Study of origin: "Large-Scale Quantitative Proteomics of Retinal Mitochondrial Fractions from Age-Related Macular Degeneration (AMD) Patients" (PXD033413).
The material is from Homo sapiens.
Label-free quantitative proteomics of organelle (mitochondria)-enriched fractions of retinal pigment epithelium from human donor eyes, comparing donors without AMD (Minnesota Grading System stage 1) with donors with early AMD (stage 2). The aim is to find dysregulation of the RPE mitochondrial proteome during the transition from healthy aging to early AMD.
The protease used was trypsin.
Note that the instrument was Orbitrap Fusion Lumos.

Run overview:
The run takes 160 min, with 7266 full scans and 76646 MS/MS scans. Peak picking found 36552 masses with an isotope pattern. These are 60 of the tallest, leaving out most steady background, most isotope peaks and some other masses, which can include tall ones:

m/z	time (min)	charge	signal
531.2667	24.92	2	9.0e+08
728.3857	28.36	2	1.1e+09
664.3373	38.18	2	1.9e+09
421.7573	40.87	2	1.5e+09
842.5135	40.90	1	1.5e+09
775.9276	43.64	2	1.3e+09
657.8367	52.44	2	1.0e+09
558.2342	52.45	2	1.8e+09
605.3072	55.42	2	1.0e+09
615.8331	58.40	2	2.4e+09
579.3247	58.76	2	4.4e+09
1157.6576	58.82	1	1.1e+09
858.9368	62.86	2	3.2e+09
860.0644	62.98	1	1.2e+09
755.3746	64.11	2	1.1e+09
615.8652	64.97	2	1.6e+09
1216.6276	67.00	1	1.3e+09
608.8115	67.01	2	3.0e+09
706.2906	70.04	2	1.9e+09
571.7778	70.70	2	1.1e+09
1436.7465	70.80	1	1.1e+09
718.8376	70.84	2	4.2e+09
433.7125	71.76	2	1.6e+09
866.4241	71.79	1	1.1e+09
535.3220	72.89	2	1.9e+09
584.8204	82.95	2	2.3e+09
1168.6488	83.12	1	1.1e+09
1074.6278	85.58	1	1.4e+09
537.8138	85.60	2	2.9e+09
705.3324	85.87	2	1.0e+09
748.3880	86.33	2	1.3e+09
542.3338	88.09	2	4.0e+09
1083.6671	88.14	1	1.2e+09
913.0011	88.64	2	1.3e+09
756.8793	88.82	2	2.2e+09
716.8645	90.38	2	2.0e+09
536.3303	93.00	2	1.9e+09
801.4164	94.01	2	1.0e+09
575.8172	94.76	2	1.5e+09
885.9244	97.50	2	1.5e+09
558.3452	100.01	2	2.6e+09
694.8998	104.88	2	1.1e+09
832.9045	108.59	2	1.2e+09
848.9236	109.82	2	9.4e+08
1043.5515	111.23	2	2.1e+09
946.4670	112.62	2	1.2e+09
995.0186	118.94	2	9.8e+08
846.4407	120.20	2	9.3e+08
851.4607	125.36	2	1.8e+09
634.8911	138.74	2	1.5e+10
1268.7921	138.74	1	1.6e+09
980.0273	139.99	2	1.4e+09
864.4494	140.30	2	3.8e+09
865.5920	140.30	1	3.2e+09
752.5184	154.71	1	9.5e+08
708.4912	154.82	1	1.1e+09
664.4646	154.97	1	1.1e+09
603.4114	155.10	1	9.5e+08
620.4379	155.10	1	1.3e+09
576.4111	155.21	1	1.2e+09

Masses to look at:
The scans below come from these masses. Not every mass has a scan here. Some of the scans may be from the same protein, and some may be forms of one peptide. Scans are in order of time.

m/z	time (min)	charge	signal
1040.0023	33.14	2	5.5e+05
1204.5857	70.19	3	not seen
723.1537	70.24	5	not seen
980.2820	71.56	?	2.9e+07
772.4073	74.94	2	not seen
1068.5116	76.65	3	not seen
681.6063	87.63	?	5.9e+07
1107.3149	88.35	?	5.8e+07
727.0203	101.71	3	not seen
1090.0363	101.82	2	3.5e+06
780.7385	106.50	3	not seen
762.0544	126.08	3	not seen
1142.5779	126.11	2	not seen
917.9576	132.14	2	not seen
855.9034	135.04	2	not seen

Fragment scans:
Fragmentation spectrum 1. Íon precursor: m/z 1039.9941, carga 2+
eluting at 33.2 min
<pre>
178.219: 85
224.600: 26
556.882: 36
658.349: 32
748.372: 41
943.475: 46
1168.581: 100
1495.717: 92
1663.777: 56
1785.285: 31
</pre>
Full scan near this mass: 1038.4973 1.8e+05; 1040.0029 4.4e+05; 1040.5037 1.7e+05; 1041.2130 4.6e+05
Peptide matches: {"EGAASPAPETPQPTSPETSPK": "tentative, 60%"}
From: Coiled-coil domain-containing protein 9 (CCDC9, Q9Y3X0), if the peptide is right
Assigned peaks:
| m/z | ion |
|---|---|
| 658.349 | y6+ |
| 748.372 | y14++ |
| 943.475 | y9+ |
| 1168.581 | y11+ |
| 1495.717 | y14+ |

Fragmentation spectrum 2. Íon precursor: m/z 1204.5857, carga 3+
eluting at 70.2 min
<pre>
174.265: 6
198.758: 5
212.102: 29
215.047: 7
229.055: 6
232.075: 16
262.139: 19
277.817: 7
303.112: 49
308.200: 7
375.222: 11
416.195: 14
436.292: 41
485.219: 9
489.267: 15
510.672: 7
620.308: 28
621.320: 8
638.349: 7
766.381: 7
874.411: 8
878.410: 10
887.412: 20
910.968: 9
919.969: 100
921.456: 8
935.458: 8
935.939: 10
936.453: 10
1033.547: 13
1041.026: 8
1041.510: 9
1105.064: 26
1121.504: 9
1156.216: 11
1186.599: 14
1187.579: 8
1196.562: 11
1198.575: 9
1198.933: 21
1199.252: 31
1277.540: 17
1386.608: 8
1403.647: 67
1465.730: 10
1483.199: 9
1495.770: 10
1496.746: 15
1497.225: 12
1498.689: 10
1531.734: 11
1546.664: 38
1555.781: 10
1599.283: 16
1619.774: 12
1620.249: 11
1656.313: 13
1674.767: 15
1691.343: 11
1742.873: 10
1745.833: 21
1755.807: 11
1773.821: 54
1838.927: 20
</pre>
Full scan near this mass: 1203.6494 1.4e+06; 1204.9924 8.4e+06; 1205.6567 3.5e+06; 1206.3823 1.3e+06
Peptide matches: {"AC(+57.02)ALSIEESC(+57.02)RPGDKVPPIKPNAGEESVMNLDK": "firm, 99%"}
From: Succinate dehydrogenase [ubiquinone] flavoprotein subunit, mitochondrial (SDHA, P31040)
Assigned peaks:
| m/z | ion |
|---|---|
| 212.102 | int(PN) |
| 232.075 | b2+ |
| 262.139 | y2+ |
| 303.112 | b3+ |
| 375.222 | y3+ |
| 416.195 | b4+ |
| 436.292 | int(PPIK) |
| 485.219 | b5-H2O+ |
| 489.267 | y4+ |
| 620.308 | y5+ |
| 766.381 | y14++ |
| 874.411 | b8+ |
| 878.410 | b16-H2O++ |
| 887.412 | b16++ |
| 910.968 | y17-H2O++ |
| 919.969 | y17++ |
| 935.458 | y8+ |
| 935.939 | b17++ |
| 1033.547 | y19++ |
| 1041.026 | b19++ |
| 1105.064 | b20++ |
| 1121.504 | y10+ |
| 1198.575 | parent-H2O+++ |
| 1198.933 | parent-NH3+++ |
| 1277.540 | b11+ |
| 1386.608 | y13-NH3+ |
| 1403.647 | y13+ |
| 1496.746 | b28++ |
| 1531.734 | y14+ |
| 1546.664 | b14+ |
| 1674.767 | b15+ |
| 1745.833 | a16+ |
| 1755.807 | b16-H2O+ |
| 1773.821 | b16+ |
| 1838.927 | y17+ |

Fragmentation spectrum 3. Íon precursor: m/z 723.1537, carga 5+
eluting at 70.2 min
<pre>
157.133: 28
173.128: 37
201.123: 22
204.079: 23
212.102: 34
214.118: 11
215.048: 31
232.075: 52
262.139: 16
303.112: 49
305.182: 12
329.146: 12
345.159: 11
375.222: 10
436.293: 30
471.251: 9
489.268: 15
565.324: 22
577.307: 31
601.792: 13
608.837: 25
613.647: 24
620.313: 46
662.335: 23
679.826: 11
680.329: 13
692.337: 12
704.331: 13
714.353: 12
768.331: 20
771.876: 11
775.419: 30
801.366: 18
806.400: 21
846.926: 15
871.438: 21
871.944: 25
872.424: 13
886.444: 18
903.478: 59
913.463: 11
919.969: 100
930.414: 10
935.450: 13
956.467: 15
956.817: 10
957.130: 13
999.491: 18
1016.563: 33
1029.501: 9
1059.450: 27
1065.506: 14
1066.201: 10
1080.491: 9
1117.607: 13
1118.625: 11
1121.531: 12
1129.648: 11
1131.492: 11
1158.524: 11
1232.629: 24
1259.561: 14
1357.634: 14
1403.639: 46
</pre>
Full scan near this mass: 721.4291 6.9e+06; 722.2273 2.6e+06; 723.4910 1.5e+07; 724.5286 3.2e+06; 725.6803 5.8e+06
Same neutral mass as scan 2, in a different charge state and at about the same time. Recurring here: scan 2's b3+, y2+, y3+, y4+, y5+, y8+, y13+ and y17++.
Peptide matches: {"AC(+57.02)ALSIEESC(+57.02)RPGDKVPPIKPNAGEESVMNLDK": "firm, 99%"}
From: Succinate dehydrogenase [ubiquinone] flavoprotein subunit, mitochondrial (SDHA, P31040)
Assigned peaks:
| m/z | ion |
|---|---|
| 204.079 | a2+ |
| 232.075 | b2+ |
| 262.139 | y2+ |
| 303.112 | b3+ |
| 345.159 | int(C(+57.02)AL) |
| 375.222 | y3+ |
| 436.293 | int(PPIK) |
| 471.251 | y4-H2O+ |
| 489.268 | y4+ |
| 613.647 | y17+++ |
| 620.313 | y5+ |
| 806.400 | y7+ |
| 871.438 | y16++ |
| 871.944 | y16++ M+1 |
| 913.463 | y25+++ |
| 919.969 | y17++ |
| 935.450 | y8+ |
| 956.467 | y26+++ |
| 999.491 | y27+++ |
| 1066.201 | y29+++ |
| 1121.531 | y10+ |
| 1259.561 | b11-H2O+ |
| 1403.639 | y13+ |

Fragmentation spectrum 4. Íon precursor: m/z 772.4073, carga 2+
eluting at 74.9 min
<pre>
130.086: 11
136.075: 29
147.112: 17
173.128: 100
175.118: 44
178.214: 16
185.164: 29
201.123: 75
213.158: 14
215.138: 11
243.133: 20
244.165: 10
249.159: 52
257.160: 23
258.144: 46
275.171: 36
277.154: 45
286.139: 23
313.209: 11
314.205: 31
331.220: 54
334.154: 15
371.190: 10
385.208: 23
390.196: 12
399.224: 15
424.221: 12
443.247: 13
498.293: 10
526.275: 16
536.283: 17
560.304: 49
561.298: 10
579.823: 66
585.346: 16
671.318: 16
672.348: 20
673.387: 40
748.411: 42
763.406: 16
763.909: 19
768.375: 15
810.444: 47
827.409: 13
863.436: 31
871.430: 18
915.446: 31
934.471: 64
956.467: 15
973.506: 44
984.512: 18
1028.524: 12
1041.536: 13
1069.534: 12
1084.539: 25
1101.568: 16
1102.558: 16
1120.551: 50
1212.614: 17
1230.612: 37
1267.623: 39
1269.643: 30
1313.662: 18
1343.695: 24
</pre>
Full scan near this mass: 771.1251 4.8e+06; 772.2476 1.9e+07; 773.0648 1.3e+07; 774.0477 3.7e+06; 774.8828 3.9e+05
Peptide matches: {"SLLEQYHLGLDQK": "firm, 99%"}
From: Beta-glucuronidase (GUSB, P08236)
Assigned peaks:
| m/z | ion |
|---|---|
| 130.086 | y1-NH3+ |
| 136.075 | immonium Y |
| 147.112 | y1+ |
| 173.128 | a2+ |
| 201.123 | b2+ |
| 215.138 | int(LE-CO) |
| 243.133 | int(LE) |
| 257.160 | y2-H2O+ |
| 258.144 | y2-NH3+ |
| 275.171 | y2+ |
| 286.139 | int(GLD) |
| 314.205 | b3+ |
| 371.190 | int(LEQ) |
| 390.196 | y3+ |
| 399.224 | int(LGLD) |
| 443.247 | b4+ |
| 560.304 | y5+ |
| 672.348 | y11++ |
| 673.387 | y6+ |
| 763.406 | parent-H2O++ |
| 763.909 | parent-H2O++ M+1 |
| 810.444 | y7+ |
| 871.430 | b7+ |
| 956.467 | y8-NH3+ |
| 973.506 | y8+ |
| 984.512 | b8+ |
| 1041.536 | b9+ |
| 1084.539 | y9-NH3+ |
| 1101.568 | y9+ |
| 1212.614 | y10-H2O+ |
| 1230.612 | y10+ |
| 1269.643 | b11+ |
| 1343.695 | y11+ |

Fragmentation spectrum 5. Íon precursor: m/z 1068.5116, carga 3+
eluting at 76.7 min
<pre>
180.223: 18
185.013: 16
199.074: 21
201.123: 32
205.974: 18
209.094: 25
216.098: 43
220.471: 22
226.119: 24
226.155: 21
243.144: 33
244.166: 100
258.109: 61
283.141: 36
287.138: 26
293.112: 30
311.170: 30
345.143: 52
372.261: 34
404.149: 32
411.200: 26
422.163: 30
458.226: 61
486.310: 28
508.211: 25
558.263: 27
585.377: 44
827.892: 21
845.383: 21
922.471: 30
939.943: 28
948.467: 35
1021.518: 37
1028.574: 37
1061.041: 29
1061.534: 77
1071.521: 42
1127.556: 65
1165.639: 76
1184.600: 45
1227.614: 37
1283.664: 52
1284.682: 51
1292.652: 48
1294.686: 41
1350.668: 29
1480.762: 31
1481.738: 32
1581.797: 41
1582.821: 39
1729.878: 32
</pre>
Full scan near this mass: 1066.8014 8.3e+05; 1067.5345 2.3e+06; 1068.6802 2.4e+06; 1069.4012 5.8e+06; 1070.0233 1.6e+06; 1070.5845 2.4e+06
Peptide matches: {"LSQEYESIDPGQQFTWEHSNLEVNKPK": "firm, 99%"}
From: Receptor-type tyrosine-protein phosphatase S (PTPRS, Q13332)
Assigned peaks:
| m/z | ion |
|---|---|
| 201.123 | b2+ |
| 216.098 | int(SQ) |
| 226.155 | y2-H2O+ |
| 243.144 | int(NK) |
| 244.166 | y2+ |
| 258.109 | int(QE) |
| 283.141 | int(PGQ) |
| 293.112 | int(EY) |
| 311.170 | b3-H2O+ |
| 345.143 | int(SQE) |
| 372.261 | y3+ |
| 411.200 | int(PGQQ) |
| 458.226 | b4+ |
| 486.310 | y4+ |
| 585.377 | y5+ |
| 1021.518 | y17++ |
| 1028.574 | y9+ |
| 1061.041 | y18-H2O++ |
| 1061.534 | y18-NH3++ |
| 1127.556 | y19++ |
| 1165.639 | y10+ |
| 1227.614 | y21++ |
| 1294.686 | y11+ |
| 1480.762 | y12+ |
| 1581.797 | y13+ |

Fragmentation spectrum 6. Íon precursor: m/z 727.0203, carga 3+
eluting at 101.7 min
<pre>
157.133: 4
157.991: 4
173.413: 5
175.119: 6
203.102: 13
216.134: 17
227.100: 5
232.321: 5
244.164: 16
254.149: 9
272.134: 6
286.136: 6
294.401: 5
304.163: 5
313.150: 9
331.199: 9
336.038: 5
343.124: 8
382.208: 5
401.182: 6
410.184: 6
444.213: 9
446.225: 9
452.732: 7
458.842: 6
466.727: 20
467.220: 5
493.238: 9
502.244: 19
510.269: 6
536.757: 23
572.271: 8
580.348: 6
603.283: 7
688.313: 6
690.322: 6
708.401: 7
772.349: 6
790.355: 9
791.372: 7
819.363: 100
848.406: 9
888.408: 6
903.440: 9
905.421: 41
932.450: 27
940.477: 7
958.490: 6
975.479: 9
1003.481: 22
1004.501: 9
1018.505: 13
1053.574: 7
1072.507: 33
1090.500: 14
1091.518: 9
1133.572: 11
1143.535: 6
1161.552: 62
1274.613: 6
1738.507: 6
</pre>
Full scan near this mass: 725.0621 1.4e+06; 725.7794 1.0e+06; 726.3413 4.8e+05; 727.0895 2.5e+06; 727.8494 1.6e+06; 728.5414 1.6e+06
Peptide matches: {"DRPSFSEIASALGDSTVDSKP": "firm, 99%"}
From: Inactive tyrosine-protein kinase 7 (PTK7, Q13308)
Assigned peaks:
| m/z | ion |
|---|---|
| 216.134 | int(SK) |
| 244.164 | y2+ |
| 272.134 | b2+ |
| 331.199 | y3+ |
| 401.182 | b7-H2O++ |
| 410.184 | b7++ |
| 444.213 | y9-H2O++ |
| 446.225 | y4+ |
| 466.727 | b8++ |
| 493.238 | b9-H2O++ |
| 502.244 | b9++ |
| 536.757 | b10-H2O++ |
| 572.271 | b11-H2O++ |
| 603.283 | b5+ |
| 690.322 | b6+ |
| 791.372 | a7+ |
| 819.363 | b7+ |
| 848.406 | y8+ |
| 888.408 | y9-NH3+ |
| 905.421 | y9+ |
| 932.450 | b8+ |
| 1003.481 | b9+ |
| 1018.505 | y10+ |
| 1072.507 | b10-H2O+ |
| 1090.500 | b10+ |
| 1143.535 | b11-H2O+ |
| 1161.552 | b11+ |

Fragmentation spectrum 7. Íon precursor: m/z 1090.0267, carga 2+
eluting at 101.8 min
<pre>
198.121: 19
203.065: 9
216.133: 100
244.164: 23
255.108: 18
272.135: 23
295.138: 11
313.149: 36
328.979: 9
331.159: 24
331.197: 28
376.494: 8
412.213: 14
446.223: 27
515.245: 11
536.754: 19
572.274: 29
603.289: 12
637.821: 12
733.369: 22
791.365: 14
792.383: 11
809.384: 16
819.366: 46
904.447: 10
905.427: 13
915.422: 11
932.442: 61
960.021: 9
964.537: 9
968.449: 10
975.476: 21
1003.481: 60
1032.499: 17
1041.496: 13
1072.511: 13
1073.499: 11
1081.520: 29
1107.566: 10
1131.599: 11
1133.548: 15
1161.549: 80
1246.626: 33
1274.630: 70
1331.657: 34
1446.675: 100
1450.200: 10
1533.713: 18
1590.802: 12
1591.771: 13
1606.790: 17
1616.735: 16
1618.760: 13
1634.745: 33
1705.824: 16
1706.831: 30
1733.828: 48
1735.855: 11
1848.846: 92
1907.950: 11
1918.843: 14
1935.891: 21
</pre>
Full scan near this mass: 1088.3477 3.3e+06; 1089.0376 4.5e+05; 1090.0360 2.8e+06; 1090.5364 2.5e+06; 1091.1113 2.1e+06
The same neutral mass as scan 6, at another charge and at about the same time. Recurring here: that scan's b7+, b8+, b9+, b11+, y2+, y3+, y4+ and y9+.
Peptide matches: {"DRPSFSEIASALGDSTVDSKP": "firm, 99%"}
From: Inactive tyrosine-protein kinase 7 (PTK7, Q13308)
Assigned peaks:
| m/z | ion |
|---|---|
| 198.121 | int(SK-H2O) |
| 203.065 | int(DS) |
| 216.133 | int(SK) |
| 244.164 | y2+ |
| 255.108 | b2-NH3+ |
| 272.135 | b2+ |
| 313.149 | int(DSK-H2O) |
| 331.159 | int(DSK) |
| 331.197 | y3+ |
| 446.223 | y4+ |
| 536.754 | b10-H2O++ |
| 572.274 | b11-H2O++ |
| 603.289 | b5+ |
| 637.821 | b12++ |
| 733.369 | y7+ |
| 791.365 | a7+ |
| 819.366 | b7+ |
| 904.447 | a8+ |
| 905.427 | y9+ |
| 915.422 | b8-NH3+ |
| 932.442 | b8+ |
| 968.449 | b19++ |
| 1003.481 | b9+ |
| 1032.499 | b20++ |
| 1072.511 | b10-H2O+ |
| 1073.499 | b10-NH3+ |
| 1081.520 | parent-NH3++ |
| 1133.548 | a11+ |
| 1161.549 | b11+ |
| 1274.630 | b12+ |
| 1331.657 | b13+ |
| 1446.675 | b14+ |
| 1533.713 | b15+ |
| 1616.735 | b16-H2O+ |
| 1634.745 | b16+ |
| 1705.824 | y17-H2O+ |
| 1706.831 | y17-NH3+ |
| 1733.828 | b17+ |
| 1848.846 | b18+ |
| 1918.843 | b19-NH3+ |
| 1935.891 | b19+ |

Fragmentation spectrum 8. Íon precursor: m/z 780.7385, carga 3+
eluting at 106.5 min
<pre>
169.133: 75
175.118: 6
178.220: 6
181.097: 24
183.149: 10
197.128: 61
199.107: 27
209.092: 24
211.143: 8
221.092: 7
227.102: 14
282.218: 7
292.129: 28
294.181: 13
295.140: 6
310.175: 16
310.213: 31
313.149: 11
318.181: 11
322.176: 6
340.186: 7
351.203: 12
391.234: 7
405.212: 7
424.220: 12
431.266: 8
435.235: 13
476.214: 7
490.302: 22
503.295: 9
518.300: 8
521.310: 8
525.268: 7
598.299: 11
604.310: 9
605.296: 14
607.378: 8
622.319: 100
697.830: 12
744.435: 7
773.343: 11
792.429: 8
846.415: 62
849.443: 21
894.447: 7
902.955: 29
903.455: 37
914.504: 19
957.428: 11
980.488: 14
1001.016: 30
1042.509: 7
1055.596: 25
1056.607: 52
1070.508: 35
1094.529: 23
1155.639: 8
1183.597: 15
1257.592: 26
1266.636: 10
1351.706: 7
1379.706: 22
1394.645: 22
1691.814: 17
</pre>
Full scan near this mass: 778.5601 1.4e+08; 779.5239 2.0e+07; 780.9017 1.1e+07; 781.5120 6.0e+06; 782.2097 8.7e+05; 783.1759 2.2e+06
Peptide matches: {"EPIPVLPTVHYNMGGIPTNYK": "firm, 99%"}
From: Succinate dehydrogenase [ubiquinone] flavoprotein subunit, mitochondrial (SDHA, P31040)
Assigned peaks:
| m/z | ion |
|---|---|
| 169.133 | int(PV-CO) |
| 183.149 | int(PI-CO) |
| 197.128 | int(PV) |
| 199.107 | a2+ |
| 209.092 | b2-H2O+ |
| 211.143 | int(PI) |
| 227.102 | b2+ |
| 295.140 | int(PTN-H2O) |
| 310.175 | y2+ |
| 310.213 | int(IPV) |
| 313.149 | int(PTN) |
| 322.176 | b3-H2O+ |
| 340.186 | b3+ |
| 424.220 | y3+ |
| 435.235 | int(PTVH) |
| 476.214 | int(PTNY) |
| 518.300 | b5-H2O+ |
| 525.268 | y4+ |
| 598.299 | int(PTVHY) |
| 604.310 | y5-H2O+ |
| 605.296 | y5-NH3+ |
| 607.378 | int(PVLPTV) |
| 622.319 | y5+ |
| 697.830 | y12++ |
| 792.429 | y7+ |
| 846.415 | y15++ |
| 849.443 | y8+ |
| 894.447 | y16-NH3++ |
| 902.955 | y16++ |
| 903.455 | y16++ M+1 |
| 980.488 | y9+ |
| 1001.016 | y18++ |
| 1094.529 | y10+ |
| 1257.592 | y11+ |
| 1394.645 | y12+ |
| 1691.814 | y15+ |

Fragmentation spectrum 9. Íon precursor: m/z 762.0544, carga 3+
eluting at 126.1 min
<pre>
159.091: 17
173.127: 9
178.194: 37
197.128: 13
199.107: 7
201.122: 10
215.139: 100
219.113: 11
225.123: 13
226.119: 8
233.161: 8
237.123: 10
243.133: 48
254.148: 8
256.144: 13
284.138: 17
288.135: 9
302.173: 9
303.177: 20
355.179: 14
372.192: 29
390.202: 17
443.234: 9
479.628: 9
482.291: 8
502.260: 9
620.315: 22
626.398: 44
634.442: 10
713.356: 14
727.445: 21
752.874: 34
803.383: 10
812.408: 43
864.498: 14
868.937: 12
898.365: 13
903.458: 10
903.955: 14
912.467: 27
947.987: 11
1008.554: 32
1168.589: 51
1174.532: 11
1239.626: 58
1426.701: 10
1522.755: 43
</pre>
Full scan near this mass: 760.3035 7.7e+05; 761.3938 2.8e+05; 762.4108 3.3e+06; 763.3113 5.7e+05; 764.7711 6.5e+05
Peptide matches: {"ELFASLTPWAC(+57.02)GSHTPLLAGR": "firm, 99%"}
From: TBC1 domain family member 9B (TBC1D9B, Q66K14)
Assigned peaks:
| m/z | ion |
|---|---|
| 159.091 | immonium W |
| 173.127 | int(SL-CO) |
| 199.107 | int(TP) |
| 201.122 | int(SL) |
| 215.139 | a2+ |
| 219.113 | int(FA) |
| 225.123 | b2-H2O+ |
| 243.133 | b2+ |
| 256.144 | int(PW-CO) |
| 284.138 | int(PW) |
| 302.173 | int(SLT) |
| 303.177 | y3+ |
| 355.179 | int(PWA) |
| 372.192 | b3-H2O+ |
| 390.202 | b3+ |
| 620.315 | y12++ |
| 626.398 | y6+ |
| 713.356 | y13++ |
| 727.445 | y7+ |
| 752.874 | y14-H2O++ |
| 812.408 | y15++ |
| 864.498 | y8+ |
| 903.458 | y17-H2O++ |
| 903.955 | y17-NH3++ |
| 912.467 | y17++ |
| 947.987 | y18++ |
| 1008.554 | y10+ |
| 1168.589 | y11+ |
| 1239.626 | y12+ |
| 1522.755 | y14+ |

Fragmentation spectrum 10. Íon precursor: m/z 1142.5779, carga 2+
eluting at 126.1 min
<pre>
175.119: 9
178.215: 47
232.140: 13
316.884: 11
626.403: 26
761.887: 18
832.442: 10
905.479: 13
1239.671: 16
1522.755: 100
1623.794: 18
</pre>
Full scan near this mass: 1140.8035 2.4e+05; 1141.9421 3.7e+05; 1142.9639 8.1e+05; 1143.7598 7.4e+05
Peptide matches: {"ELFASLTPWAC(+57.02)GSHTPLLAGR": "good, 90%"}
From: TBC1 domain family member 9B (TBC1D9B, Q66K14)
Assigned peaks:
| m/z | ion |
|---|---|
| 175.119 | y1+ |
| 232.140 | y2+ |
| 626.403 | y6+ |
| 761.887 | y14++ |
| 1522.755 | y14+ |
| 1623.794 | y15+ |

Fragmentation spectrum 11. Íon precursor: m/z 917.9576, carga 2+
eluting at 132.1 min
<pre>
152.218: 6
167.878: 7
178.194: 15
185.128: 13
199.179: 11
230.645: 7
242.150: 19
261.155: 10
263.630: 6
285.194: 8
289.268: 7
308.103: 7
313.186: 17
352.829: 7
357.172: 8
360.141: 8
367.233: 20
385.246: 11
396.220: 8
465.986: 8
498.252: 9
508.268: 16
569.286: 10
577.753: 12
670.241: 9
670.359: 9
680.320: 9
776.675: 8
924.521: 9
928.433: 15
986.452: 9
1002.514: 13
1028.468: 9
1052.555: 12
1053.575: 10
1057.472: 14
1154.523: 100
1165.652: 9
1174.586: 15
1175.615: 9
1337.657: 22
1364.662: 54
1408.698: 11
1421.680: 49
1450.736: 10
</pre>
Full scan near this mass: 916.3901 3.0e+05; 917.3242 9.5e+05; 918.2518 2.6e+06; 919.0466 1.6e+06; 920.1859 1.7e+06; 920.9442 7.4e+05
Peptide matches: {"IATQGPLPETFGDFWR": "firm, 99%"}
From: Receptor-type tyrosine-protein phosphatase S (PTPRS, Q13332)
Assigned peaks:
| m/z | ion |
|---|---|
| 185.128 | b2+ |
| 396.220 | b4-H2O+ |
| 508.268 | y3+ |
| 680.320 | y5+ |
| 928.433 | y7+ |
| 1057.472 | y8+ |
| 1154.523 | y9+ |
| 1364.662 | y11+ |
| 1421.680 | y12+ |

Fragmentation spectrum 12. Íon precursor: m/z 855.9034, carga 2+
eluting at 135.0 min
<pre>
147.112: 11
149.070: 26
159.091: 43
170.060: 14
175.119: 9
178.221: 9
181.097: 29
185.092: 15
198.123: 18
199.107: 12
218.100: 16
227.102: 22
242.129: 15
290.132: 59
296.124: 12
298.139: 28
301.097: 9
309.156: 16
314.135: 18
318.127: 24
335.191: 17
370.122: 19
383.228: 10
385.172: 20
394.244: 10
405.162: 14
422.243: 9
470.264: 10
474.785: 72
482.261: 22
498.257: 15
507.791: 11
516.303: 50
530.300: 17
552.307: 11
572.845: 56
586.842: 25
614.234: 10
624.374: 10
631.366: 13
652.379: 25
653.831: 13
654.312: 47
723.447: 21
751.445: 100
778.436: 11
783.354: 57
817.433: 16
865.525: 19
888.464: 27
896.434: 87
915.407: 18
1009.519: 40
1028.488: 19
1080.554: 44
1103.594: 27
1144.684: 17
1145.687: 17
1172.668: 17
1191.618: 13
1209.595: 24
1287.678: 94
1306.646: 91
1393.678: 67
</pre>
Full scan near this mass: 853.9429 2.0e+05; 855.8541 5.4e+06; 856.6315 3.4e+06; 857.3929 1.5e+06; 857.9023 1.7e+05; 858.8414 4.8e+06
Peptide matches: {"WMSPEAILEGDFSTK": "firm, 99%"}
From: Inactive tyrosine-protein kinase 7 (PTK7, Q13308)
Assigned peaks:
| m/z | ion |
|---|---|
| 147.112 | y1+ |
| 159.091 | immonium W |
| 290.132 | a2+ |
| 296.124 | int(SPE-H2O) |
| 298.139 | int(PEA) |
| 314.135 | int(SPE) |
| 318.127 | b2+ |
| 335.191 | y3+ |
| 385.172 | int(SPEA) |
| 405.162 | b3+ |
| 482.261 | y4+ |
| 653.831 | y12++ |
| 654.312 | y6+ |
| 783.354 | y7+ |
| 896.434 | y8+ |
| 1009.519 | y9+ |
| 1080.554 | y10+ |
| 1209.595 | y11+ |
| 1306.646 | y12+ |
| 1393.678 | y13+ |

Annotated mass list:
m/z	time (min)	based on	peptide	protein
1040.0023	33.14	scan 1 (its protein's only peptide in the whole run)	EGAASPAPETPQPTSPETSPK (uncertain)	CCDC9, if the peptide is right (rests on one peptide)
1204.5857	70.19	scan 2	AC(+57.02)ALSIEESC(+57.02)RPGDKVPPIKPNAGEESVMNLDK	SDHA
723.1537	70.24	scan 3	AC(+57.02)ALSIEESC(+57.02)RPGDKVPPIKPNAGEESVMNLDK	SDHA
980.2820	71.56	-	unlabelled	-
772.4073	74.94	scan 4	SLLEQYHLGLDQK	GUSB
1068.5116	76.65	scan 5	LSQEYESIDPGQQFTWEHSNLEVNKPK	PTPRS
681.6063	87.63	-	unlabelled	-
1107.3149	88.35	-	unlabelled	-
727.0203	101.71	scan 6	DRPSFSEIASALGDSTVDSKP	PTK7
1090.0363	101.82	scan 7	DRPSFSEIASALGDSTVDSKP	PTK7
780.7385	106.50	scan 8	EPIPVLPTVHYNMGGIPTNYK	SDHA
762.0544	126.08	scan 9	ELFASLTPWAC(+57.02)GSHTPLLAGR	TBC1D9B
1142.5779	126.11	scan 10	ELFASLTPWAC(+57.02)GSHTPLLAGR	TBC1D9B
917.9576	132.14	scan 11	IATQGPLPETFGDFWR	PTPRS
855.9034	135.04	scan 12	WMSPEAILEGDFSTK	PTK7

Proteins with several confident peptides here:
- Scans 2, 3 and 8: 2 peptides of Succinate dehydrogenase [ubiquinone] flavoprotein subunit, mitochondrial (SDHA, P31040). These scans cover residues 398-418 and 466-498 of its 664 residues.
- Scans 5 and 11: 2 peptides of Receptor-type tyrosine-protein phosphatase S (PTPRS, Q13332). These scans cover residues 1393-1419 and 1462-1477 of its 1948 residues.
- Scans 6, 7 and 12: 2 peptides of Inactive tyrosine-protein kinase 7 (PTK7, Q13308). These scans cover residues 972-986 and 1050-1070 of its 1070 residues.